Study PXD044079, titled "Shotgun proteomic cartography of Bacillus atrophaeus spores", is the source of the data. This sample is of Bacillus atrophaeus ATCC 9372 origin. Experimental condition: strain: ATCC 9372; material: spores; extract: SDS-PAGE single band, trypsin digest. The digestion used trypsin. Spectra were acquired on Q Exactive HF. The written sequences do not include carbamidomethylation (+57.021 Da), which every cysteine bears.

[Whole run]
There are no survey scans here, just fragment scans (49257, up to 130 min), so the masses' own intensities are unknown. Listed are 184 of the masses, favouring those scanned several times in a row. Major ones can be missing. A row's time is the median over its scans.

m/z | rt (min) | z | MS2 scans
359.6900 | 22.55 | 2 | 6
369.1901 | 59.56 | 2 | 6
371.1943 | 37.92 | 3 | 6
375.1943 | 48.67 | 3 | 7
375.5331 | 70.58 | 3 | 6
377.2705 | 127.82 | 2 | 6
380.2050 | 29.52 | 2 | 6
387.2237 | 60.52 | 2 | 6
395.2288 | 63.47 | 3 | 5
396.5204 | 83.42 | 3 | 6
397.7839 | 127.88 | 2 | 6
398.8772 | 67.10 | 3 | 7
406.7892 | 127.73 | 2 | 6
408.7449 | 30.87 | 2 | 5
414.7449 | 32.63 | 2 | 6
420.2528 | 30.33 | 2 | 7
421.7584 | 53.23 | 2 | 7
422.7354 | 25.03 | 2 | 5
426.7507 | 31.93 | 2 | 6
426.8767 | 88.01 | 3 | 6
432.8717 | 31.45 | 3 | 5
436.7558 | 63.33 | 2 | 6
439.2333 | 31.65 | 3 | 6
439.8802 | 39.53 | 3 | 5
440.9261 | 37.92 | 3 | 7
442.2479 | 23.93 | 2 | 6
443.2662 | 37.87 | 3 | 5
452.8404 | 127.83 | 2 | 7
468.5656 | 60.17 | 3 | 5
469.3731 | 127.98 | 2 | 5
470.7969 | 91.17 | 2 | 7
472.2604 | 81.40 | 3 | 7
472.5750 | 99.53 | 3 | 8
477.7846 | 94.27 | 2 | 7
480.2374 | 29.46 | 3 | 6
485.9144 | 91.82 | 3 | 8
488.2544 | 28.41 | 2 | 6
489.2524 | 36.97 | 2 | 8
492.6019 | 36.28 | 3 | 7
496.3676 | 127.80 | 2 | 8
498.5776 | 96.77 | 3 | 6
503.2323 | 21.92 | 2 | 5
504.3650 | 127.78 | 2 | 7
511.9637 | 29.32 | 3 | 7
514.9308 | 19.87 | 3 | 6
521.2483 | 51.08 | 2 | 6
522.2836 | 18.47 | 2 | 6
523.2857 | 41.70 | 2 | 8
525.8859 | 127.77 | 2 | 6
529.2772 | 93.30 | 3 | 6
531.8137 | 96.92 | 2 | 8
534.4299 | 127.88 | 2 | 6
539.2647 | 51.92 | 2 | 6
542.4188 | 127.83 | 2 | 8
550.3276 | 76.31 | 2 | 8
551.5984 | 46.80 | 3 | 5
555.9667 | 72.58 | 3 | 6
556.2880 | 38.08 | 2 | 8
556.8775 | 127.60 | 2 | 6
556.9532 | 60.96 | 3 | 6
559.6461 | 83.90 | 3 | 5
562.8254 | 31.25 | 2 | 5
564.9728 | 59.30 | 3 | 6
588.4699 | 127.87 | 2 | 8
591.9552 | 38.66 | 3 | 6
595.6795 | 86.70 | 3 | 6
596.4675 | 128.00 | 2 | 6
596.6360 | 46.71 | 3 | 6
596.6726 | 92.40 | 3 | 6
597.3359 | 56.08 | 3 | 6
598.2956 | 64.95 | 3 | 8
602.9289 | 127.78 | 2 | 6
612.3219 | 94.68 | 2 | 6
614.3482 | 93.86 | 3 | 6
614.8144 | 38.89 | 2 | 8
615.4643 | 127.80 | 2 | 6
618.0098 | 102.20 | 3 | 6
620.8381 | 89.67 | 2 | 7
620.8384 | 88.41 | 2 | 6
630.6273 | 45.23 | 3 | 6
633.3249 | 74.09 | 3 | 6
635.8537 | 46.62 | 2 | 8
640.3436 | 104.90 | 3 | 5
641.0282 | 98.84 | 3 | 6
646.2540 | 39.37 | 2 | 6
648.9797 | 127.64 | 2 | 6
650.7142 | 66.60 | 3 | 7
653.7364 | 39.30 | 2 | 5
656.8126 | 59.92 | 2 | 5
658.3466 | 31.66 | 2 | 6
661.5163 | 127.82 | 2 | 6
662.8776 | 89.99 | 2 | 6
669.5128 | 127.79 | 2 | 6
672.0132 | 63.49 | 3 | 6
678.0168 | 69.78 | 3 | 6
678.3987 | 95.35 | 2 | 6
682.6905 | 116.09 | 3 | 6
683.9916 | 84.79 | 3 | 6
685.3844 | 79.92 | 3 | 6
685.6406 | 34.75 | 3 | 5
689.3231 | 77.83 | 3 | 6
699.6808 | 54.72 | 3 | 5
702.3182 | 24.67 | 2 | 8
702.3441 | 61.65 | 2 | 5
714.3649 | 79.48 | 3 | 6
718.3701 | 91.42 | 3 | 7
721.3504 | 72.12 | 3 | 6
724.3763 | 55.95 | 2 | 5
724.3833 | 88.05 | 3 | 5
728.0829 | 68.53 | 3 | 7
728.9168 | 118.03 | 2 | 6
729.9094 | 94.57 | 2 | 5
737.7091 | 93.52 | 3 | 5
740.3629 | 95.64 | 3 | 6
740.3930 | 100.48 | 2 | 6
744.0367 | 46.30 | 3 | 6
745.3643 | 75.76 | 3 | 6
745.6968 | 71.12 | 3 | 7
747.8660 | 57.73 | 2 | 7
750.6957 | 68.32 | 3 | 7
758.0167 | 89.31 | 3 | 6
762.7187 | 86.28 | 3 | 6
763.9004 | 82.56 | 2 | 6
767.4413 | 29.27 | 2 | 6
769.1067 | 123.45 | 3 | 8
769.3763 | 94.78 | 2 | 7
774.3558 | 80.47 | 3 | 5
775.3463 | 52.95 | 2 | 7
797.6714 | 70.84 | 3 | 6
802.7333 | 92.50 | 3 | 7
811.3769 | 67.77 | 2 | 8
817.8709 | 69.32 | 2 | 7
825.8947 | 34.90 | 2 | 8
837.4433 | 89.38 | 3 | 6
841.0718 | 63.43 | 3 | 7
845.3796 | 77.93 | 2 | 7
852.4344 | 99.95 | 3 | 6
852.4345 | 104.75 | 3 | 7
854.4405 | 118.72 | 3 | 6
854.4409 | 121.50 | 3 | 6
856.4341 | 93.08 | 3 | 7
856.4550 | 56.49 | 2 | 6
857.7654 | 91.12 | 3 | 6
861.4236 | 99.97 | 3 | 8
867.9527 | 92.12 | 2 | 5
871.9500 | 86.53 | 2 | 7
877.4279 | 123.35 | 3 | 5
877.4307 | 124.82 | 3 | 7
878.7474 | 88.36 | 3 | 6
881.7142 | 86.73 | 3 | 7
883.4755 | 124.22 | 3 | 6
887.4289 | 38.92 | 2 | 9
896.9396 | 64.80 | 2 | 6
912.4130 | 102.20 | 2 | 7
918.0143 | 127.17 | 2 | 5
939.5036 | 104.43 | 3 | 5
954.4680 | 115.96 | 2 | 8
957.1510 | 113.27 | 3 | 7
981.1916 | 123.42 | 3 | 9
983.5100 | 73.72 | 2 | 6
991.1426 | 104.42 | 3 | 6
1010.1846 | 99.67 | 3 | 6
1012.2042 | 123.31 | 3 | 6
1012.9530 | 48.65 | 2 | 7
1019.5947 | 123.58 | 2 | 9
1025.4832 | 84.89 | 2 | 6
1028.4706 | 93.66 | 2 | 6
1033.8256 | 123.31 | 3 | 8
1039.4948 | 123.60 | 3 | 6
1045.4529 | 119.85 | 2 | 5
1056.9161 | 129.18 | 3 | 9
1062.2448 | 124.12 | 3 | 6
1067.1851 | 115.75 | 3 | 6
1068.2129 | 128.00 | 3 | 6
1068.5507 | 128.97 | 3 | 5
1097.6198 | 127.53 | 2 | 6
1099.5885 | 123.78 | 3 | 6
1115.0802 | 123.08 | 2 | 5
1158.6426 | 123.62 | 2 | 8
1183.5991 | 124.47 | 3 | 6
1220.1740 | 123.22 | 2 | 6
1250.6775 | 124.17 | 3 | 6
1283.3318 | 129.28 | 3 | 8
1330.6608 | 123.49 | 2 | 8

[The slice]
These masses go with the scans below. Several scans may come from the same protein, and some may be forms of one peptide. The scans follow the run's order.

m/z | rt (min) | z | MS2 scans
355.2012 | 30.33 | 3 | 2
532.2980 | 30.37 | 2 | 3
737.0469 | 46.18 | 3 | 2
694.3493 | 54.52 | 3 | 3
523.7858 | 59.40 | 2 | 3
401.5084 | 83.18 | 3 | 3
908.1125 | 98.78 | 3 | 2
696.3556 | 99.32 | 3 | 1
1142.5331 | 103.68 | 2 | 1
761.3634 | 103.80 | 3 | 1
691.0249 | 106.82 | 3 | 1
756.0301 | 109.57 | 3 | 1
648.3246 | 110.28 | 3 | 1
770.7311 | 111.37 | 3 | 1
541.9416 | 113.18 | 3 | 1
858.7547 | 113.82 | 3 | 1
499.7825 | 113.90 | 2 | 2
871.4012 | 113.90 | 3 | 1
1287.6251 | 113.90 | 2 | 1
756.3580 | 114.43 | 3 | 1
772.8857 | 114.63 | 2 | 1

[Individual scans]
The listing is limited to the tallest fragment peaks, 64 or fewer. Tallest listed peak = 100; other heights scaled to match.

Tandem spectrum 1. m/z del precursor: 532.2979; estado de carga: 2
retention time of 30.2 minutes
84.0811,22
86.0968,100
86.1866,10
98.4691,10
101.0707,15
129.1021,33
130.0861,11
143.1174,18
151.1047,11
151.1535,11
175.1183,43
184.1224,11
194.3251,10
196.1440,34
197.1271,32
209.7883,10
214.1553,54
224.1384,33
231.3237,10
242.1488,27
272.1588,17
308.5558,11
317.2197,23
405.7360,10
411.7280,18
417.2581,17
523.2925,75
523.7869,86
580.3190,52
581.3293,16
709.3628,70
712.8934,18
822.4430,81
Hits: {"QLIEYNKR": "99%"}
Source protein: Metal-dependent carboxypeptidase (BATR1942_08895, A0ABN3ZD92)
Annotated peaks: 175.12 (y1), 417.26 (y3), 580.32 (y4), 709.36 (y5), 822.44 (y6), 411.73 (y6++), 242.15 (b2), 224.14 (b2-H2O), 101.07 (a1), 214.16 (a2), 523.29 (parent-H2O++), 523.79 (parent-NH3++), 84.08 (imm(K-NH3)), 86.10 (imm(L/I))

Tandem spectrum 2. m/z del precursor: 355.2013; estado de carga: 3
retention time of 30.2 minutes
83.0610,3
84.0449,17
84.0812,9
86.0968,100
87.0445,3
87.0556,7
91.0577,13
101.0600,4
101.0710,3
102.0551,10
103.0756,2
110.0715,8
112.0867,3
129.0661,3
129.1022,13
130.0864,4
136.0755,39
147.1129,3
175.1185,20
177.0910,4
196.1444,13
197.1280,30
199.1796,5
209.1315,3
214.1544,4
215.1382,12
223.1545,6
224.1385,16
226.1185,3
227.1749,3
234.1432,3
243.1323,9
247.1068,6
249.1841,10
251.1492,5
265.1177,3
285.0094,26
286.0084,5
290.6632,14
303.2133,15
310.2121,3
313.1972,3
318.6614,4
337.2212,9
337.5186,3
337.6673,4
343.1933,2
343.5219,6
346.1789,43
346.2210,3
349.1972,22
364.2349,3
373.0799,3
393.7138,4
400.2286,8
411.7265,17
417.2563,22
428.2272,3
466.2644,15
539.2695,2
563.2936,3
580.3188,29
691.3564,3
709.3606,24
The same neutral mass as scan 1, at another charge and at about the same time. Shared peaks include that scan's y1, y3, y4, y5 and y6++.
Hits: {"QLIEYNKR": "99%"}
Source protein: Metal-dependent carboxypeptidase (BATR1942_08895, A0ABN3ZD92)
Annotated peaks: 175.12 (y1), 303.21 (y2), 417.26 (y3), 209.13 (y3++), 580.32 (y4), 290.66 (y4++), 709.36 (y5), 411.73 (y6++), 400.23 (y3-NH3), 563.29 (y4-NH3), 691.36 (y5-H2O), 346.18 (y5-H2O++), 224.14 (b2-H2O), 337.22 (b3-H2O), 466.26 (b4-H2O), 101.07 (a1), 214.15 (a2), 349.20 (parent-H2O+++), 199.18 (internal LI-CO), 215.14 (internal IE-CO), 227.17 (internal LI), 243.13 (internal IE), 84.04 (imm(E-H2O)), 84.08 (imm(K-NH3)), 86.10 (imm(L/I)), 87.06 (imm(N)), 102.06 (imm(E)), 112.09 (imm(R-NH3)), 136.08 (imm(Y))

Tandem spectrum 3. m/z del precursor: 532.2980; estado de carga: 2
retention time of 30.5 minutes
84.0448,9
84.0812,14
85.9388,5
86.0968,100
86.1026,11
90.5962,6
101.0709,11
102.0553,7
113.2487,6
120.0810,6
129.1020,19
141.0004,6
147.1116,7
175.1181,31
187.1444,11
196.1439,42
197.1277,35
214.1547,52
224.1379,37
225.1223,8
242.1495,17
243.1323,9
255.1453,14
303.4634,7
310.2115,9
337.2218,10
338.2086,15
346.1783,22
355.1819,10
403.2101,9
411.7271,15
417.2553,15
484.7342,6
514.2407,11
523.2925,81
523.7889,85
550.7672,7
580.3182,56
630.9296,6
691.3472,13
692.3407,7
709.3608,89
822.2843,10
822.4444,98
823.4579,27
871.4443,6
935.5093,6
The same precursor as scan 1 and at about the same time. Shared peaks include that scan's b2, y1, y3, y4, y5, y6 and y6++.
Hits: {"QLIEYNKR": "99%"}
Source protein: Metal-dependent carboxypeptidase (BATR1942_08895, A0ABN3ZD92)
Annotated peaks: 175.12 (y1), 417.26 (y3), 580.32 (y4), 709.36 (y5), 355.18 (y5++), 822.44 (y6), 411.73 (y6++), 242.15 (b2), 691.35 (y5-H2O), 692.34 (y5-NH3), 346.18 (y5-H2O++), 403.21 (y6-NH3++), 224.14 (b2-H2O), 225.12 (b2-NH3), 337.22 (b3-H2O), 338.21 (b3-NH3), 101.07 (a1), 214.15 (a2), 523.29 (parent-H2O++), 523.79 (parent-NH3++), 243.13 (internal IE), 84.04 (imm(E-H2O)), 84.08 (imm(K-NH3)), 86.10 (imm(L/I)), 102.06 (imm(E))

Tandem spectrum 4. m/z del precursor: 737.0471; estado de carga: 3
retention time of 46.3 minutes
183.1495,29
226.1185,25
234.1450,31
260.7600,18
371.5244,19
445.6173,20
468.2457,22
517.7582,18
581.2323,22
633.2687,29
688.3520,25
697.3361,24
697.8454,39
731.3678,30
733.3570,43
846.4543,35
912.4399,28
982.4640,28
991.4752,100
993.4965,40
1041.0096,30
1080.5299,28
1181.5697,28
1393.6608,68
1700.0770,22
Hits: {"KVSASTNKPDTSFIHQSFSK": "99%"}
Source protein: Metal-dependent carboxypeptidase (BATR1942_08895, A0ABN3ZD92)
Annotated peaks: 234.15 (y2), 468.25 (y4), 733.36 (y6), 846.45 (y7), 993.50 (y8), 1080.53 (y9), 1181.57 (y10), 1393.66 (y12), 697.34 (y12++), 912.44 (y16++), 991.48 (y18++), 1041.01 (y19++), 688.35 (b7), 982.46 (y18-H2O++), 731.37 (parent-NH3+++)

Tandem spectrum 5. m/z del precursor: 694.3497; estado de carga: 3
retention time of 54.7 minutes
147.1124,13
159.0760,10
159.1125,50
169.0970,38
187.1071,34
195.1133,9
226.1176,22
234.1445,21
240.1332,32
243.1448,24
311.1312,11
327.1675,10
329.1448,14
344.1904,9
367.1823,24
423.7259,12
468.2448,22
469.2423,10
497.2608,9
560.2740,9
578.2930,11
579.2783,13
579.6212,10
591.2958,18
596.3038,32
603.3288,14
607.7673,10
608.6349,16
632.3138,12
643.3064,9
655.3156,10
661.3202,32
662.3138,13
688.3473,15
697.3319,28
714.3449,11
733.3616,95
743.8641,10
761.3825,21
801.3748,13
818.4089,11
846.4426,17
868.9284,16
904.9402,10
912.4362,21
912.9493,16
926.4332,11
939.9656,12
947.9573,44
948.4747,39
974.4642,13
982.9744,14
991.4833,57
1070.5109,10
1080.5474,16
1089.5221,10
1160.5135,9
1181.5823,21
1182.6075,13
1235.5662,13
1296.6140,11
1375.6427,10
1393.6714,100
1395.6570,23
Relative to scan 4, this peptide measures about 128.09 Da lighter. Shared peaks include that scan's y6, y7, y9, y10, y12, y12++, y16++ and y18++.
Hits: {"VSASTNKPDTSFIHQSFSK": "99%"}
Source protein: Metal-dependent carboxypeptidase (BATR1942_08895, A0ABN3ZD92)
Annotated peaks: 147.11 (y1), 234.14 (y2), 468.24 (y4), 596.30 (y5), 733.36 (y6), 367.18 (y6++), 846.44 (y7), 423.73 (y7++), 497.26 (y8++), 1080.55 (y9), 1181.58 (y10), 591.30 (y10++), 1296.61 (y11), 1393.67 (y12), 697.33 (y12++), 761.38 (y13++), 818.41 (y14++), 868.93 (y15++), 912.44 (y16++), 608.63 (y16+++), 947.96 (y17++), 632.31 (y17+++), 991.48 (y18++), 661.32 (y18+++), 187.11 (b2), 560.27 (b6), 1235.57 (b12), 578.29 (y5-H2O), 579.28 (y5-NH3), 1375.64 (y12-H2O), 982.97 (y18-NH3++), 169.10 (b2-H2O), 240.13 (b3-H2O), 327.17 (b4-H2O), 1070.51 (b11-H2O), 159.11 (a2), 688.35 (parent-H2O+++), 159.08 (internal SA), 243.14 (internal NK), 344.19 (internal TNK)

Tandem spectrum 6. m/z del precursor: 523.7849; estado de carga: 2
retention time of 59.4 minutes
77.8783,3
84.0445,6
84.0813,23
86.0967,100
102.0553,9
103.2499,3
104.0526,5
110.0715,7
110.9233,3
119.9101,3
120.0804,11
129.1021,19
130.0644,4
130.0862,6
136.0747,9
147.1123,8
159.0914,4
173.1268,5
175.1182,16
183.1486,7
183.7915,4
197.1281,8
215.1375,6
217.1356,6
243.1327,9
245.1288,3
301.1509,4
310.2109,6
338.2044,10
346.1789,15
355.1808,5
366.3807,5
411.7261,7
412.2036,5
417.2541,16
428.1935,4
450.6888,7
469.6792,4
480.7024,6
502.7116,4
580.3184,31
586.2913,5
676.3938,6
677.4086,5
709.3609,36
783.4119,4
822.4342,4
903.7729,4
Compared with scan 1, this peptide measures about 17.03 Da lighter. Recurring here: scan 1's y1, y3, y4, y5, y6 and y6++.
Hits: {"[Gln->pyro-Glu]-QLIEYNKR": "99%"}
Source protein: Metal-dependent carboxypeptidase (BATR1942_08895, A0ABN3ZD92)
Annotated peaks: 175.12 (y1), 417.25 (y3), 580.32 (y4), 709.36 (y5), 355.18 (y5++), 822.43 (y6), 411.73 (y6++), 338.20 (b3), 346.18 (y5-H2O++), 84.04 (a1), 197.13 (a2), 310.21 (a3), 215.14 (internal IE-CO), 243.13 (internal IE), 84.08 (imm(K-NH3)), 86.10 (imm(L/I)), 102.06 (imm(E)), 136.07 (imm(Y))

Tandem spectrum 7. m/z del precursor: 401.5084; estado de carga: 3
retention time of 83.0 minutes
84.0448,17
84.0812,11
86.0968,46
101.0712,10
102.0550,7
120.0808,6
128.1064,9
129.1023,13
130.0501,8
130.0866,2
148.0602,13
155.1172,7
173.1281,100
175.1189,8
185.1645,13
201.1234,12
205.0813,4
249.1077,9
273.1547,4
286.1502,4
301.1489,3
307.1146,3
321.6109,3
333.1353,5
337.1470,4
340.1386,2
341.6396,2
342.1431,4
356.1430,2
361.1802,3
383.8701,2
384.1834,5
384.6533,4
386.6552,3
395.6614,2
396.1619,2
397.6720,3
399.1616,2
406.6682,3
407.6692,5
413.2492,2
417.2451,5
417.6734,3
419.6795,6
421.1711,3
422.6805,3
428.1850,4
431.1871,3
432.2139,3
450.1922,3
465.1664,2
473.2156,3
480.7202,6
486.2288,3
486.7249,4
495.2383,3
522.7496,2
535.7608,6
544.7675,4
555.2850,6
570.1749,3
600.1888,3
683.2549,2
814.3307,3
Hits: no confident match

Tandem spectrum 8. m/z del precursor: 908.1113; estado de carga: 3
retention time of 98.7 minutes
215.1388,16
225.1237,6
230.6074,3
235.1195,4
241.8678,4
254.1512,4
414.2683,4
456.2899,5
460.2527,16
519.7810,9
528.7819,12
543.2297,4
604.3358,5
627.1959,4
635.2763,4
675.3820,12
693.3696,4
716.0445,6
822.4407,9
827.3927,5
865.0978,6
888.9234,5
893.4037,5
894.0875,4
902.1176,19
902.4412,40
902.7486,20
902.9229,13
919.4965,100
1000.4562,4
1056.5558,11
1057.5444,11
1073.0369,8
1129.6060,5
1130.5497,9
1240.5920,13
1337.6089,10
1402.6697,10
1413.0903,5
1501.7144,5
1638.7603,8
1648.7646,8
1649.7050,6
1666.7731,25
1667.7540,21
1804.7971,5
Hits: {"ELGYDFNGGRLDETVHPFATTINR": "90%"}
Source protein: Metal-dependent carboxypeptidase (BATR1942_08895, A0ABN3ZD92)
Annotated peaks: 604.34 (y5), 675.38 (y6), 822.44 (y7), 919.50 (y8), 460.25 (y8++), 1056.56 (y9), 528.78 (y9++), 693.37 (y12++), 1073.04 (y19++), 1130.55 (y20++), 1240.59 (y22++), 865.10 (y23+++), 1337.61 (b12), 1666.77 (b15), 519.78 (y9-H2O++), 225.12 (b2-H2O), 1648.76 (b15-H2O), 893.40 (b16-H2O++), 215.14 (a2), 902.12 (parent-H2O+++), 902.44 (parent-NH3+++), 235.12 (internal HP)

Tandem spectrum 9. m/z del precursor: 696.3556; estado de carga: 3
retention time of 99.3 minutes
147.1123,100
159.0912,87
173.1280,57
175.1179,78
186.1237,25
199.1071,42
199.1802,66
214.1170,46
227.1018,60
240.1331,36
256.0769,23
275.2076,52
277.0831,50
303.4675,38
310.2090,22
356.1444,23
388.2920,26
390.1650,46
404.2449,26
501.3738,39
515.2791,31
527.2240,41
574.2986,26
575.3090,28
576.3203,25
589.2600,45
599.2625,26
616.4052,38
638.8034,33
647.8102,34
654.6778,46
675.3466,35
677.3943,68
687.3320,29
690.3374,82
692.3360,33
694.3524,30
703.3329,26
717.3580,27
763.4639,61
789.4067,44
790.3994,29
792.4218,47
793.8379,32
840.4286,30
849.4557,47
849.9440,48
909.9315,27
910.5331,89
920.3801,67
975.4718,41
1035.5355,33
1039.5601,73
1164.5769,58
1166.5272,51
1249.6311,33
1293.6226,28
Hits: {"M[Oxidation]ELHTYEKEFFDLLKK": "99%"}
Source protein: Metal-dependent carboxypeptidase (BATR1942_08895, A0ABN3ZD92)
Annotated peaks: 147.11 (y1), 275.21 (y2), 388.29 (y3), 501.37 (y4), 616.41 (y5), 763.46 (y6), 910.53 (y7), 849.46 (y13++), 277.08 (b2), 390.17 (b3), 527.22 (b4), 920.38 (b7), 589.26 (b9++), 793.84 (b12++), 840.43 (y13-H2O++)

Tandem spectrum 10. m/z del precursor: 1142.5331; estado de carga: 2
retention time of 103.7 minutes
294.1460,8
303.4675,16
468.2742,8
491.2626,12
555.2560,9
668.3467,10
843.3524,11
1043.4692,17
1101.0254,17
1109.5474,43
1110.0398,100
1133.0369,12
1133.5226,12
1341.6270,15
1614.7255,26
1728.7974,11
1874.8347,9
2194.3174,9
Hits: {"NGAEDRAESIGQLSADIFNM[Oxidation]K at M+2": "60%", "NGAEDRAESIGQLSADIFN[Deamidated]M[Oxidation]K at M+1": "30%"}
Either deamidation, or the instrument picked a heavier isotope.
Source protein: Metal-dependent carboxypeptidase (BATR1942_08895, A0ABN3ZD92)
Annotated peaks (best match): 294.15 (y2), 555.26 (y4), 843.35 (b8), 1043.47 (b10), 1341.63 (b13), 1614.73 (b16)

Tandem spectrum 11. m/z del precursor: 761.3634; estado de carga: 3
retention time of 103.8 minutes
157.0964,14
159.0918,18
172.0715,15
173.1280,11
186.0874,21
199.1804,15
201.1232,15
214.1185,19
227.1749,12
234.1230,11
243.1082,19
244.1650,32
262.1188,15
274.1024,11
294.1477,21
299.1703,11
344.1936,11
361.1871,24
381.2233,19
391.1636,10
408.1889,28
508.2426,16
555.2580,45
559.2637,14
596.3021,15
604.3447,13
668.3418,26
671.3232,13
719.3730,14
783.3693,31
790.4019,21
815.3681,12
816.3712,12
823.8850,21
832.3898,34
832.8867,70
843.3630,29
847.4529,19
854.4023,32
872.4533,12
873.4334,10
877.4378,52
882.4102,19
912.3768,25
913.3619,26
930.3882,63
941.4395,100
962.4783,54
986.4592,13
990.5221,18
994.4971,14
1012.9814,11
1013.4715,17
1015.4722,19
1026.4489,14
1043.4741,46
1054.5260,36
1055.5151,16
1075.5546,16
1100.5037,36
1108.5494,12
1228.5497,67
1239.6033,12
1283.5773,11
Hits: {"NGAEDRAESIGQLSADIFNM[Oxidation]K": "99%"}
Source protein: Metal-dependent carboxypeptidase (BATR1942_08895, A0ABN3ZD92)
Annotated peaks: 294.15 (y2), 408.19 (y3), 555.26 (y4), 668.34 (y5), 783.37 (y6), 854.40 (y7), 941.44 (y8), 1054.53 (y9), 1239.60 (y11), 172.07 (b2), 243.11 (b3), 843.36 (b8), 930.39 (b9), 1043.47 (b10), 1100.50 (b11), 1228.55 (b12), 671.32 (b13++), 344.19 (y3-CH4SO), 391.16 (y3-NH3), 604.34 (y5-CH4SO), 719.37 (y6-CH4SO), 877.44 (y8-CH4SO), 990.52 (y9-CH4SO), 912.38 (b9-H2O), 913.36 (b9-NH3), 1026.45 (b10-NH3), 986.46 (b19-NH3++), 815.37 (a8), 1015.47 (a10), 173.13 (internal SI-CO), 186.09 (internal GQ), 201.12 (internal SI), 234.12 (internal FN-CO), 262.12 (internal FN), 274.10 (internal SAD), 299.17 (internal IGQ), 816.37 (a8 iso1)

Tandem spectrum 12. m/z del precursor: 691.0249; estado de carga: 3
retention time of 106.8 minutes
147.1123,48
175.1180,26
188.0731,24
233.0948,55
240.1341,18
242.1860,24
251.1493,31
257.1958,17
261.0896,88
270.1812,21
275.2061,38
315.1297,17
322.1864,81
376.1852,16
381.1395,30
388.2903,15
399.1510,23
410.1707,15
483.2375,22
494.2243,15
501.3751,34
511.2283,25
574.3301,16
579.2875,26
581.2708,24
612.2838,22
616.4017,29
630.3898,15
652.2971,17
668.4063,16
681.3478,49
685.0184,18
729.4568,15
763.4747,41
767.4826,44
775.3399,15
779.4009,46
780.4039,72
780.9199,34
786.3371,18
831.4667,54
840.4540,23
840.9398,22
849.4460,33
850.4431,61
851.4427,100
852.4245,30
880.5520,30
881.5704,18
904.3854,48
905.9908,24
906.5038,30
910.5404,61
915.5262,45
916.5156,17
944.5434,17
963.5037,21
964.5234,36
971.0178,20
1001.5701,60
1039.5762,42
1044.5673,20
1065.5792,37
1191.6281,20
Against scan 9, this peptide measures about 15.99 Da lighter. Shared peaks include that scan's y1, y2, y3, y4, y5, y6, y7 and y13++. Moved by the same mass, divided by the ion's charge: that scan's b2 to 261.09, b4 to 511.23, b7 to 904.39, b9++ to 581.27.
Hits: {"MELHTYEKEFFDLLKK": "99%"}
Source protein: Metal-dependent carboxypeptidase (BATR1942_08895, A0ABN3ZD92)
Annotated peaks: 147.11 (y1), 275.21 (y2), 388.29 (y3), 501.38 (y4), 616.40 (y5), 763.47 (y6), 910.54 (y7), 1039.58 (y8), 780.92 (y12++), 849.45 (y13++), 905.99 (y14++), 261.09 (b2), 511.23 (b4), 612.28 (b5), 775.34 (b6), 904.39 (b7), 581.27 (b9++), 257.20 (y2-H2O), 840.45 (y13-H2O++), 840.94 (y13-NH3++), 233.09 (a2), 483.24 (a4), 685.02 (parent-H2O+++), 376.19 (internal FDL), 410.17 (internal FFD)
Looks chimeric with: LIRDGIVIFEGEVDVLKR (3+), giving 175.12 (y1), 630.39 (y5), 668.41 (b6), 729.46 (y6), 915.53 (y8), 1044.57 (y9), 1191.63 (y10)

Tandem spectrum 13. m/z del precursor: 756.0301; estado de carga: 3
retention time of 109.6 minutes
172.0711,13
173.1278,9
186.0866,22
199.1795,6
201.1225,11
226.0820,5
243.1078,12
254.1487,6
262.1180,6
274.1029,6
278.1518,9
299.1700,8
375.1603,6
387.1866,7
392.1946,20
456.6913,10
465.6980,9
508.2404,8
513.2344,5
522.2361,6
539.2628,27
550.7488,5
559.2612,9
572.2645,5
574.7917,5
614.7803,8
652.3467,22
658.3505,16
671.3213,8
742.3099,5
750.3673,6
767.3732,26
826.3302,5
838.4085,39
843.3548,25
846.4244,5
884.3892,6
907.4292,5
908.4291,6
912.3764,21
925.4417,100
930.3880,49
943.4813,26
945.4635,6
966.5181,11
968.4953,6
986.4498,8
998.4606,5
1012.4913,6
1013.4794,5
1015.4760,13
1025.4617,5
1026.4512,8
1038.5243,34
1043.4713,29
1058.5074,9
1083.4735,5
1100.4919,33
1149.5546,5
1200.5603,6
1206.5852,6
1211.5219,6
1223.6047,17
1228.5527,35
Compared with scan 11, the neutral mass is about 16.00 Da lighter. The peaks in common include scan 11's b2, b3, b8, b9, b10, b11, b12 and b13++. Shifted by that mass: scan 11's y2 to 278.15, y3 to 392.19, y4 to 539.26, y5 to 652.35, y6 to 767.37.
Hits: {"NGAEDRAESIGQLSADIFNMK": "99%"}
Source protein: Metal-dependent carboxypeptidase (BATR1942_08895, A0ABN3ZD92)
Annotated peaks: 278.15 (y2), 392.19 (y3), 539.26 (y4), 652.35 (y5), 767.37 (y6), 838.41 (y7), 925.44 (y8), 1038.52 (y9), 1223.60 (y11), 1012.49 (y18++), 172.07 (b2), 243.11 (b3), 843.35 (b8), 930.39 (b9), 465.70 (b9++), 1043.47 (b10), 522.24 (b10++), 1100.49 (b11), 550.75 (b11++), 1228.55 (b12), 614.78 (b12++), 671.32 (b13++), 907.43 (y8-H2O), 1149.55 (y10-NH3), 574.79 (y10-H2O++), 1206.59 (y11-NH3), 226.08 (b3-NH3), 826.33 (b8-NH3), 912.38 (b9-H2O), 456.69 (b9-H2O++), 1025.46 (b10-H2O), 1026.45 (b10-NH3), 513.23 (b10-H2O++), 1083.47 (b11-NH3), 1211.52 (b12-NH3), 986.45 (b19-NH3++), 1015.48 (a10), 1200.56 (a12), 173.13 (internal SI-CO), 186.09 (internal GQ), 201.12 (internal SI), 262.12 (internal FN), 274.10 (internal SAD), 299.17 (internal IGQ), 387.19 (internal ESIG)

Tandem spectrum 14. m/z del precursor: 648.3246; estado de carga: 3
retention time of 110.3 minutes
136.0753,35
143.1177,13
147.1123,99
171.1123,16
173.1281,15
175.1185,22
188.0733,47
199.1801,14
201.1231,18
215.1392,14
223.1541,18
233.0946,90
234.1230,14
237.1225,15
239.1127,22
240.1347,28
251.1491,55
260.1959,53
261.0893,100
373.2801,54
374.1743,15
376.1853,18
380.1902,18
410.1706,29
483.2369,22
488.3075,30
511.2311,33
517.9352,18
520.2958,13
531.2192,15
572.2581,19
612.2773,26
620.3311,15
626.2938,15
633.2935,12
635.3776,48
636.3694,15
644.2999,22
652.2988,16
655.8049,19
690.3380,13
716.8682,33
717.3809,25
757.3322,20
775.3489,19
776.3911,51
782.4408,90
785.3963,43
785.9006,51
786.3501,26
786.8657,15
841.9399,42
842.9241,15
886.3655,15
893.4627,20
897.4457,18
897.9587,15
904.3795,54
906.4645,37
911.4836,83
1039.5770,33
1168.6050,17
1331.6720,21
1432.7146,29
Compared with scan 12, the neutral mass is about 128.10 Da lighter. Shared peaks include that scan's b2, b4, b5, b6, b7 and y1. Shifted by that mass: scan 12's y3 to 260.20 (y2 here), y4 to 373.28 (y3 here), y5 to 488.31 (y4 here), y6 to 635.38 (y5 here), y7 to 782.44 (y6 here).
Hits: {"MELHTYEKEFFDLLK": "99%"}
Source protein: Metal-dependent carboxypeptidase (BATR1942_08895, A0ABN3ZD92)
Annotated peaks: 147.11 (y1), 260.20 (y2), 373.28 (y3), 488.31 (y4), 635.38 (y5), 782.44 (y6), 911.48 (y7), 1039.58 (y8), 520.30 (y8++), 1168.61 (y9), 1331.67 (y10), 1432.71 (y11), 716.87 (y11++), 785.40 (y12++), 841.94 (y13++), 906.46 (y14++), 261.09 (b2), 374.17 (b3), 511.23 (b4), 612.28 (b5), 775.35 (b6), 904.38 (b7), 893.46 (y7-H2O), 776.39 (y12-H2O++), 897.45 (y14-H2O++), 897.96 (y14-NH3++), 757.33 (b6-H2O), 886.37 (b7-H2O), 572.26 (b9-H2O++), 233.09 (a2), 483.24 (a4), 223.15 (internal LH-CO), 239.11 (internal HT), 251.15 (internal LH), 376.19 (internal FDL), 380.19 (internal ELH), 410.17 (internal FFD), 531.22 (internal HTYE), 136.08 (imm(Y)), 785.90 (y12++ iso1)

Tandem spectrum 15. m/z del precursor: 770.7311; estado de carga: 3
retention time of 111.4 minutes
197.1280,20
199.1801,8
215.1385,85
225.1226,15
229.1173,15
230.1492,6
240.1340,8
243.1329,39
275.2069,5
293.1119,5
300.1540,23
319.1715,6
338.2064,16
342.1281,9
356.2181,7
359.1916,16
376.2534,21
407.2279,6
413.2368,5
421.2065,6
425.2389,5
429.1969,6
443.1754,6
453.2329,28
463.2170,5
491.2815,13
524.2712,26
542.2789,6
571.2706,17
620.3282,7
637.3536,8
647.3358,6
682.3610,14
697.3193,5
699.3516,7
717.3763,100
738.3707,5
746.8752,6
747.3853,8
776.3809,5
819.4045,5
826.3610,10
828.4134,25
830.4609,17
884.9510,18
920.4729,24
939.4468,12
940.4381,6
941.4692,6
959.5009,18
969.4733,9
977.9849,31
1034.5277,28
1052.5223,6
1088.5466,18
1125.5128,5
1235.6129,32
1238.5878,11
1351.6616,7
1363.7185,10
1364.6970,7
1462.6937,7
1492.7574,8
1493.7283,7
Hits: {"ELLDALYEKFEELPEDTKK": "99%"}
Source protein: Metal-dependent carboxypeptidase (BATR1942_08895, A0ABN3ZD92)
Annotated peaks: 275.21 (y2), 376.25 (y3), 491.28 (y4), 620.33 (y5), 717.38 (y6), 359.19 (y6++), 830.46 (y7), 959.50 (y8), 1088.55 (y9), 1235.61 (y10), 1363.72 (y11), 682.36 (y11++), 1492.76 (y12), 746.88 (y12++), 828.41 (y13++), 884.95 (y14++), 920.47 (y15++), 977.98 (y16++), 1034.53 (y17++), 243.13 (b2), 356.22 (b3), 542.28 (b5), 1351.66 (b11), 738.37 (y12-NH3++), 819.40 (y13-H2O++), 969.47 (y16-NH3++), 225.12 (b2-H2O), 338.21 (b3-H2O), 453.23 (b4-H2O), 524.27 (b5-H2O), 637.35 (b6-H2O), 1462.69 (b12-H2O), 215.14 (a2), 229.12 (internal LD), 230.15 (internal TK), 293.11 (internal YE), 300.15 (internal LDA), 342.13 (internal PED), 413.24 (internal LLDA), 421.21 (internal YEK), 443.18 (internal PEDT), 463.22 (internal DALY), 571.27 (internal PEDTK)

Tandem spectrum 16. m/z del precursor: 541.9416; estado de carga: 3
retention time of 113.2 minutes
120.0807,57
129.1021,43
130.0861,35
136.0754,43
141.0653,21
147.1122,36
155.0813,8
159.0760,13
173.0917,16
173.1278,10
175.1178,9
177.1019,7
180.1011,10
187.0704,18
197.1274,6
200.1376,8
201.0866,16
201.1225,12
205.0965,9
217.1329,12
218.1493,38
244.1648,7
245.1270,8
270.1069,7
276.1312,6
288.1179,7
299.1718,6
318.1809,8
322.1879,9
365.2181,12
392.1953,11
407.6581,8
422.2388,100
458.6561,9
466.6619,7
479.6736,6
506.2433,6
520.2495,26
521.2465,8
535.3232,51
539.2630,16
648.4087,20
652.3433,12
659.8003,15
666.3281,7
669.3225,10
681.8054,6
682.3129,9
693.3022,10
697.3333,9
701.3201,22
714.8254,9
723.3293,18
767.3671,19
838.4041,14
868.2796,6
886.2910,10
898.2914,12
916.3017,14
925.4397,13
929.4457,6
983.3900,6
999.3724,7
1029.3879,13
Relative to scan 13, this peptide measures about 642.27 Da lighter. The peaks in common include scan 13's y3, y4, y5, y6, y7 and y8. Moved by the same mass: scan 13's b8 to 201.09 (b2 here), b9 to 288.12 (b3 here).
Hits: {"AESIGQLSADIFNMK": "99%"}
Source protein: Metal-dependent carboxypeptidase (BATR1942_08895, A0ABN3ZD92)
Annotated peaks: 147.11 (y1), 392.20 (y3), 539.26 (y4), 652.34 (y5), 767.37 (y6), 838.40 (y7), 925.44 (y8), 201.09 (b2), 288.12 (b3), 129.10 (y1-H2O), 130.09 (y1-NH3), 270.11 (b3-H2O), 173.09 (a2), 299.17 (internal IGQ), 506.24 (internal IFNM), 120.08 (imm(F))

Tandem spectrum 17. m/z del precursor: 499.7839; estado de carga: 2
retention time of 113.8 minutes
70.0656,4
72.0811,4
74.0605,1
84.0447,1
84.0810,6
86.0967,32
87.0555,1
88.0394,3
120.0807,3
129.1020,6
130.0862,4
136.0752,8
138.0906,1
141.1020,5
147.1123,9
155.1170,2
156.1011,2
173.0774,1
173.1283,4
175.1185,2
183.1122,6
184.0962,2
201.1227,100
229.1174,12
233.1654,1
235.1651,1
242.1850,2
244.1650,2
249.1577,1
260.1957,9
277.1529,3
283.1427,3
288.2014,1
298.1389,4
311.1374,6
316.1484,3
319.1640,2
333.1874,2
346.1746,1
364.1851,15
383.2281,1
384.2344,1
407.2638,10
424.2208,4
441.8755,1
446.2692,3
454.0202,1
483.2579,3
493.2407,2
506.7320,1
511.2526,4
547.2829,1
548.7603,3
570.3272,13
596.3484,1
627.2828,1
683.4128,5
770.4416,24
Hits: {"DLSLYFLK": "99%"}
Source protein: Metal-dependent carboxypeptidase (BATR1942_08895, A0ABN3ZD92)
Annotated peaks: 147.11 (y1), 260.20 (y2), 407.26 (y3), 570.33 (y4), 683.41 (y5), 770.44 (y6), 229.12 (b2), 316.15 (b3), 129.10 (y1-H2O), 130.09 (y1-NH3), 242.19 (y2-H2O), 277.15 (y4-NH3++), 298.14 (b3-H2O), 88.04 (a1), 201.12 (a2), 283.14 (internal YF-CO), 311.14 (internal YF), 346.17 (internal SLY-H2O), 364.19 (internal SLY), 424.22 (internal LYF), 511.25 (internal SLYF), 84.08 (imm(K-NH3)), 86.10 (imm(L/I)), 120.08 (imm(F)), 136.08 (imm(Y))

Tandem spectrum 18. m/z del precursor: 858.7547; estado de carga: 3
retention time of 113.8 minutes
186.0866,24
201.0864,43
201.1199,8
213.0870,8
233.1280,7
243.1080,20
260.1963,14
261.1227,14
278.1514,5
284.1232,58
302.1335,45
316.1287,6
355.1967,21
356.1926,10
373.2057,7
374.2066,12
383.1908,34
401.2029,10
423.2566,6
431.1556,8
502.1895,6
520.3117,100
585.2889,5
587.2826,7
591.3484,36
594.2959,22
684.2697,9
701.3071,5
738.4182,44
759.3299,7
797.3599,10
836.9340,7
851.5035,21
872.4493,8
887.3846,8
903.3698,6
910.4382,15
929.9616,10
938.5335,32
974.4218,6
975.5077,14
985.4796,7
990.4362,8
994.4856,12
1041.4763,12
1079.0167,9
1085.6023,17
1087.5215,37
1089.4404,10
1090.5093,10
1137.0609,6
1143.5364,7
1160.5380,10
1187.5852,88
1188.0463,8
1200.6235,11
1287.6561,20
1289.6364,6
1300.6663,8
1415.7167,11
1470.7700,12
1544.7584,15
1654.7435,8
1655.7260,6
Hits: {"AETVWEDAKEQSDFSLFAPYLK": "99%"}
Source protein: Metal-dependent carboxypeptidase (BATR1942_08895, A0ABN3ZD92)
Annotated peaks: 260.20 (y2), 423.26 (y3), 520.31 (y4), 591.35 (y5), 738.42 (y6), 851.50 (y7), 938.53 (y8), 1085.60 (y9), 1200.62 (y10), 1287.66 (y11), 1415.72 (y12), 1544.76 (y13), 836.93 (y14++), 872.45 (y15++), 929.96 (y16++), 994.49 (y17++), 1087.52 (y18++), 1137.06 (y19++), 1187.59 (y20++), 201.09 (b2), 302.13 (b3), 401.20 (b4), 587.28 (b5), 985.48 (y17-H2O++), 1079.02 (y18-NH3++), 284.12 (b3-H2O), 383.19 (b4-H2O), 373.21 (a4), 233.13 (internal PY-CO), 261.12 (internal PY), 316.13 (internal WE), 374.21 (internal PYL), 431.16 (internal WED), 502.19 (internal WEDA)

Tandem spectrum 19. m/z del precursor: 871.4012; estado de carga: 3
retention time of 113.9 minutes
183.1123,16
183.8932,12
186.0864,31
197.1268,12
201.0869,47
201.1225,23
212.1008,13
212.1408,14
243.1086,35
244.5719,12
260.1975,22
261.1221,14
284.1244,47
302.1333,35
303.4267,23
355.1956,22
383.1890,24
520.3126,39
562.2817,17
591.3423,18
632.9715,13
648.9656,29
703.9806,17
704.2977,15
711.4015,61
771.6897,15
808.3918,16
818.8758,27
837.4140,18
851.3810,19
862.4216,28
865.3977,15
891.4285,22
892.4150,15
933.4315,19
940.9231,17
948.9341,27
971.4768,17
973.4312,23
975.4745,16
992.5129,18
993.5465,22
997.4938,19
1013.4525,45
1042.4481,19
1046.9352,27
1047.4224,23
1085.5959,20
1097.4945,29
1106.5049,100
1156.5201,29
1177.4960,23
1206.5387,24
Hits: {"AETVWEDAKEQSDFSLFAPYLK plus a calcium ion in place of two protons (+37.947 Da), site not determined": "40%"}
Source protein: Metal-dependent carboxypeptidase (BATR1942_08895, A0ABN3ZD92), if the peptide is right
Annotated peaks: 260.20 (y2), 520.31 (y4), 591.34 (y5), 1085.60 (y9), 891.43 (y15++), 948.93 (y16++), 1013.45 (y17++), 1106.50 (y18++), 1206.54 (y20++), 201.09 (b2), 302.13 (b3), 1046.94 (b18++), 1097.49 (y18-H2O++), 284.12 (b3-H2O), 383.19 (b4-H2O), 865.40 (parent-H2O+++), 183.11 (internal TV-H2O), 201.12 (internal TV), 261.12 (internal PY)

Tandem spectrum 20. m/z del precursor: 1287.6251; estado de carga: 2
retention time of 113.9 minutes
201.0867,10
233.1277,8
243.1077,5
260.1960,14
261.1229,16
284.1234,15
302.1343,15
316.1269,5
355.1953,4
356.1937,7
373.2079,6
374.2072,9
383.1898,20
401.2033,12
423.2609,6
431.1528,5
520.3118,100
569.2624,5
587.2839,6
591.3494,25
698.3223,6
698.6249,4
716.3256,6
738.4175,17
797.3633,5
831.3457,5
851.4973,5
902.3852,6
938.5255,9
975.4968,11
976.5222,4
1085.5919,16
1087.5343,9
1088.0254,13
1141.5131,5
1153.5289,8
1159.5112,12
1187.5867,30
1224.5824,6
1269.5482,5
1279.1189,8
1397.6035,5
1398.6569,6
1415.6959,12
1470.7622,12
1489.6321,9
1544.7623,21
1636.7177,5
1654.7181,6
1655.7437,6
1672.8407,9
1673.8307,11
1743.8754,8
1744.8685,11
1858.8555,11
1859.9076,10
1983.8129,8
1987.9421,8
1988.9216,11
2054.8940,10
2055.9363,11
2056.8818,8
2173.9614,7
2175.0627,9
Same neutral mass as scan 18, in a different charge state and at about the same time. The peaks in common include that scan's y6, y7, y8, y9, y12, y13, y18++ and y20++.
Hits: {"AETVWEDAKEQSDFSLFAPYLK": "99%"}
Source protein: Metal-dependent carboxypeptidase (BATR1942_08895, A0ABN3ZD92)
Annotated peaks: 260.20 (y2), 423.26 (y3), 520.31 (y4), 591.35 (y5), 738.42 (y6), 851.50 (y7), 938.53 (y8), 1085.59 (y9), 1415.70 (y12), 1544.76 (y13), 1672.84 (y14), 1743.88 (y15), 1987.94 (y17), 1087.53 (y18++), 1187.59 (y20++), 201.09 (b2), 302.13 (b3), 401.20 (b4), 587.28 (b5), 716.33 (b6), 831.35 (b7), 902.39 (b8), 1159.51 (b10), 1489.63 (b13), 1636.72 (b14), 2054.89 (b18), 284.12 (b3-H2O), 383.19 (b4-H2O), 569.26 (b5-H2O), 698.32 (b6-H2O), 1141.51 (b10-H2O), 373.21 (a4), 1279.12 (parent-NH3++), 233.13 (internal PY-CO), 261.12 (internal PY), 316.13 (internal WE), 374.21 (internal PYL), 431.15 (internal WED), 1673.83 (y14 iso1), 1744.87 (y15 iso1)

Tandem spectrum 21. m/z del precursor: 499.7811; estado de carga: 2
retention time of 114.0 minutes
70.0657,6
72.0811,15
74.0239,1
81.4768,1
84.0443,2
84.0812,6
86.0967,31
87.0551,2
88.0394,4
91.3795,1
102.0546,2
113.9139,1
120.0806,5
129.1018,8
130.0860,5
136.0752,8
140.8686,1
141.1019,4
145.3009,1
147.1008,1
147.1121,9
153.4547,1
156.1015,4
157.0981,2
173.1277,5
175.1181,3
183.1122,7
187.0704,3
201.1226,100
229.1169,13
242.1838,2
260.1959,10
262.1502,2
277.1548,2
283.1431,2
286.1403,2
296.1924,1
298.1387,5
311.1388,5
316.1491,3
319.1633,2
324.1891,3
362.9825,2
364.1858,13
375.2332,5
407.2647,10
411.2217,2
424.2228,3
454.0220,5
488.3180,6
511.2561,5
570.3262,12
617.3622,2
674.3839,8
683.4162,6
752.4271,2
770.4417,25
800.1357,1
Same precursor as scan 17 and at about the same time. Shared peaks include that scan's b2, b3, y1, y2, y3, y4, y5 and y6.
Hits: {"DLSLYFLK": "99%"}
Source protein: Metal-dependent carboxypeptidase (BATR1942_08895, A0ABN3ZD92)
Annotated peaks: 147.11 (y1), 260.20 (y2), 407.26 (y3), 570.33 (y4), 683.42 (y5), 770.44 (y6), 229.12 (b2), 316.15 (b3), 129.10 (y1-H2O), 130.09 (y1-NH3), 242.18 (y2-H2O), 277.15 (y4-NH3++), 752.43 (y6-H2O), 298.14 (b3-H2O), 411.22 (b4-H2O), 88.04 (a1), 201.12 (a2), 283.14 (internal YF-CO), 311.14 (internal YF), 364.19 (internal SLY), 424.22 (internal LYF), 511.26 (internal SLYF), 84.08 (imm(K-NH3)), 86.10 (imm(L/I)), 120.08 (imm(F)), 136.08 (imm(Y))

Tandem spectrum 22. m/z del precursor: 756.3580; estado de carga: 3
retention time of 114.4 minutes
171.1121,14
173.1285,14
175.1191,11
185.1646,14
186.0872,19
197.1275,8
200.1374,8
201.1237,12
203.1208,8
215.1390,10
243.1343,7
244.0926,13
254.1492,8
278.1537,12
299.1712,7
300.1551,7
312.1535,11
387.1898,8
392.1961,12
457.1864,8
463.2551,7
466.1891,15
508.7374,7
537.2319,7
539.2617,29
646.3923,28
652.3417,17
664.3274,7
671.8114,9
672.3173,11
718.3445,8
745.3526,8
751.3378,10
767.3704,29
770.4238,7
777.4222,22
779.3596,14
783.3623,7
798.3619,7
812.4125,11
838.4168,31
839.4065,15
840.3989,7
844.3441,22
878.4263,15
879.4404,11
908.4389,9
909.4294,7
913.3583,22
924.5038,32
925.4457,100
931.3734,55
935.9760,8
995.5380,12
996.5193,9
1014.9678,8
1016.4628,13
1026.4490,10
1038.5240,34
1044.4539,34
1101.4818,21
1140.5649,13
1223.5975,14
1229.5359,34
Compared with scan 13, this peptide measures about 0.98 Da heavier. The peaks in common include scan 13's y3, y4, y5, y6, y7, y8, y9 and y11. Shifted by that mass, divided by the ion's charge: scan 13's b3 to 244.09, b8 to 844.34, b9 to 931.37, b9++ to 466.19, b10 to 1044.45.
Hits: {"N[Deamidated]GAEDRAESIGQLSADIFNMK": "98%"}
Source protein: Metal-dependent carboxypeptidase (BATR1942_08895, A0ABN3ZD92)
Annotated peaks: 278.15 (y2), 392.20 (y3), 539.26 (y4), 652.34 (y5), 767.37 (y6), 838.42 (y7), 925.45 (y8), 1038.52 (y9), 1223.60 (y11), 812.41 (y15++), 244.09 (b3), 844.34 (b8), 931.37 (b9), 466.19 (b9++), 1044.45 (b10), 1101.48 (b11), 1229.54 (b12), 671.81 (b13++), 913.36 (b9-H2O), 457.19 (b9-H2O++), 1026.45 (b10-H2O), 1016.46 (a10), 171.11 (internal IG), 173.13 (internal SI-CO), 186.09 (internal GQ), 201.12 (internal SI), 299.17 (internal IGQ), 300.16 (internal ADI), 387.19 (internal ESIG), 672.32 (b13++ iso1)

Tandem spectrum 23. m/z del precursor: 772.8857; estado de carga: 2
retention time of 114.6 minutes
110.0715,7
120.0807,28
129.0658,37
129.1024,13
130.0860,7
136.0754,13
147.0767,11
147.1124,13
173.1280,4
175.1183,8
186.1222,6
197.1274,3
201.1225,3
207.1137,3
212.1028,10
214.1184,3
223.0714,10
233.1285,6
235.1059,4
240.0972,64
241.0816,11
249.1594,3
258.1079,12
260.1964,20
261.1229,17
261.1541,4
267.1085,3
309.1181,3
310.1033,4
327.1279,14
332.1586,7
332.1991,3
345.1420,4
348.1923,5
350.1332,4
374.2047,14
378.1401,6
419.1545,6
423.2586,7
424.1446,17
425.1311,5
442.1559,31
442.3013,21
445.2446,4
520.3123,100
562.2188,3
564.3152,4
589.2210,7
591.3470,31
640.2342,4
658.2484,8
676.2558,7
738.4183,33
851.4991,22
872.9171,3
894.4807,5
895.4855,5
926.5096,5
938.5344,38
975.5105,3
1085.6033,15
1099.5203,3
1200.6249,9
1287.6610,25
Compared with scan 20, this peptide measures about 1029.48 Da lighter. The peaks in common include scan 20's y2, y3, y4, y5, y6, y7, y8 and y9.
Hits: {"EQSDFSLFAPYLK": "99%"}
Source protein: Metal-dependent carboxypeptidase (BATR1942_08895, A0ABN3ZD92)
Annotated peaks: 147.11 (y1), 260.20 (y2), 423.26 (y3), 520.31 (y4), 591.35 (y5), 738.42 (y6), 851.50 (y7), 938.53 (y8), 1085.60 (y9), 1200.62 (y10), 1287.66 (y11), 258.11 (b2), 345.14 (b3), 129.10 (y1-H2O), 130.09 (y1-NH3), 240.10 (b2-H2O), 241.08 (b2-NH3), 327.13 (b3-H2O), 442.16 (b4-H2O), 589.22 (b5-H2O), 676.26 (b6-H2O), 173.13 (internal SL-CO), 201.12 (internal SL), 207.11 (internal FS-CO), 233.13 (internal PY-CO), 235.11 (internal FS), 261.12 (internal PY), 332.16 (internal APY), 332.20 (internal LFA), 348.19 (internal FSL), 350.13 (internal SDF), 374.20 (internal PYL), 445.24 (internal APYL), 120.08 (imm(F)), 136.08 (imm(Y))

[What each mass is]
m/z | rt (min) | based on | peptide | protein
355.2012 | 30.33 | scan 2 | QLIEYNKR | Metal-dependent carboxypeptidase (A0ABN3ZD92)
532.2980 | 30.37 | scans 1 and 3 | QLIEYNKR | Metal-dependent carboxypeptidase (A0ABN3ZD92)
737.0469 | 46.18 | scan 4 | KVSASTNKPDTSFIHQSFSK | Metal-dependent carboxypeptidase (A0ABN3ZD92)
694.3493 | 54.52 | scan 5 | VSASTNKPDTSFIHQSFSK | Metal-dependent carboxypeptidase (A0ABN3ZD92)
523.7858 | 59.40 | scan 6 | [Gln->pyro-Glu]-QLIEYNKR | Metal-dependent carboxypeptidase (A0ABN3ZD92)
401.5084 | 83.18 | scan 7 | unknown | -
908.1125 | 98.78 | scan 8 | ELGYDFNGGRLDETVHPFATTINR | Metal-dependent carboxypeptidase (A0ABN3ZD92)
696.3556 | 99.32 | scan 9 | M[Oxidation]ELHTYEKEFFDLLKK | Metal-dependent carboxypeptidase (A0ABN3ZD92)
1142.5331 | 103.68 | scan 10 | NGAEDRAESIGQLSADIFNM[Oxidation]K at M+2 (uncertain) | Metal-dependent carboxypeptidase (A0ABN3ZD92)
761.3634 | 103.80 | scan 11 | NGAEDRAESIGQLSADIFNM[Oxidation]K | Metal-dependent carboxypeptidase (A0ABN3ZD92)
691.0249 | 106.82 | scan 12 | MELHTYEKEFFDLLKK | Metal-dependent carboxypeptidase (A0ABN3ZD92)
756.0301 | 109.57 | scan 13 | NGAEDRAESIGQLSADIFNMK | Metal-dependent carboxypeptidase (A0ABN3ZD92)
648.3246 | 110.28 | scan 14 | MELHTYEKEFFDLLK | Metal-dependent carboxypeptidase (A0ABN3ZD92)
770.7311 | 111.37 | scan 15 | ELLDALYEKFEELPEDTKK | Metal-dependent carboxypeptidase (A0ABN3ZD92)
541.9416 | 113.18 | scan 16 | AESIGQLSADIFNMK | Metal-dependent carboxypeptidase (A0ABN3ZD92)
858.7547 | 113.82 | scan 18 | AETVWEDAKEQSDFSLFAPYLK | Metal-dependent carboxypeptidase (A0ABN3ZD92)
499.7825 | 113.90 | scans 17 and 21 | DLSLYFLK | Metal-dependent carboxypeptidase (A0ABN3ZD92)
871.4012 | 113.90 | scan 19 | AETVWEDAKEQSDFSLFAPYLK with a calcium ion in place of two protons (+37.947 Da); the site is not settled (only a guess) | Metal-dependent carboxypeptidase (A0ABN3ZD92), if the peptide is right
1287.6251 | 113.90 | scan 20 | AETVWEDAKEQSDFSLFAPYLK | Metal-dependent carboxypeptidase (A0ABN3ZD92)
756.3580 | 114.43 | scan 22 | N[Deamidated]GAEDRAESIGQLSADIFNMK | Metal-dependent carboxypeptidase (A0ABN3ZD92)
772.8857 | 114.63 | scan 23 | EQSDFSLFAPYLK | Metal-dependent carboxypeptidase (A0ABN3ZD92)

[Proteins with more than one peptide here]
- Scans 1, 2, 3, 4, 5, 6, 8, 9, 10, 11, 12, 13, 14, 15, 16, 17, 18, 20, 21, 22 and 23: 12 peptides of Metal-dependent carboxypeptidase (BATR1942_08895, A0ABN3ZD92). These scans cover residues 1-16, 38-58, 65-83, 113-142, 187-206 and 211-242 of its 501 residues. Scan 19 may belong here too.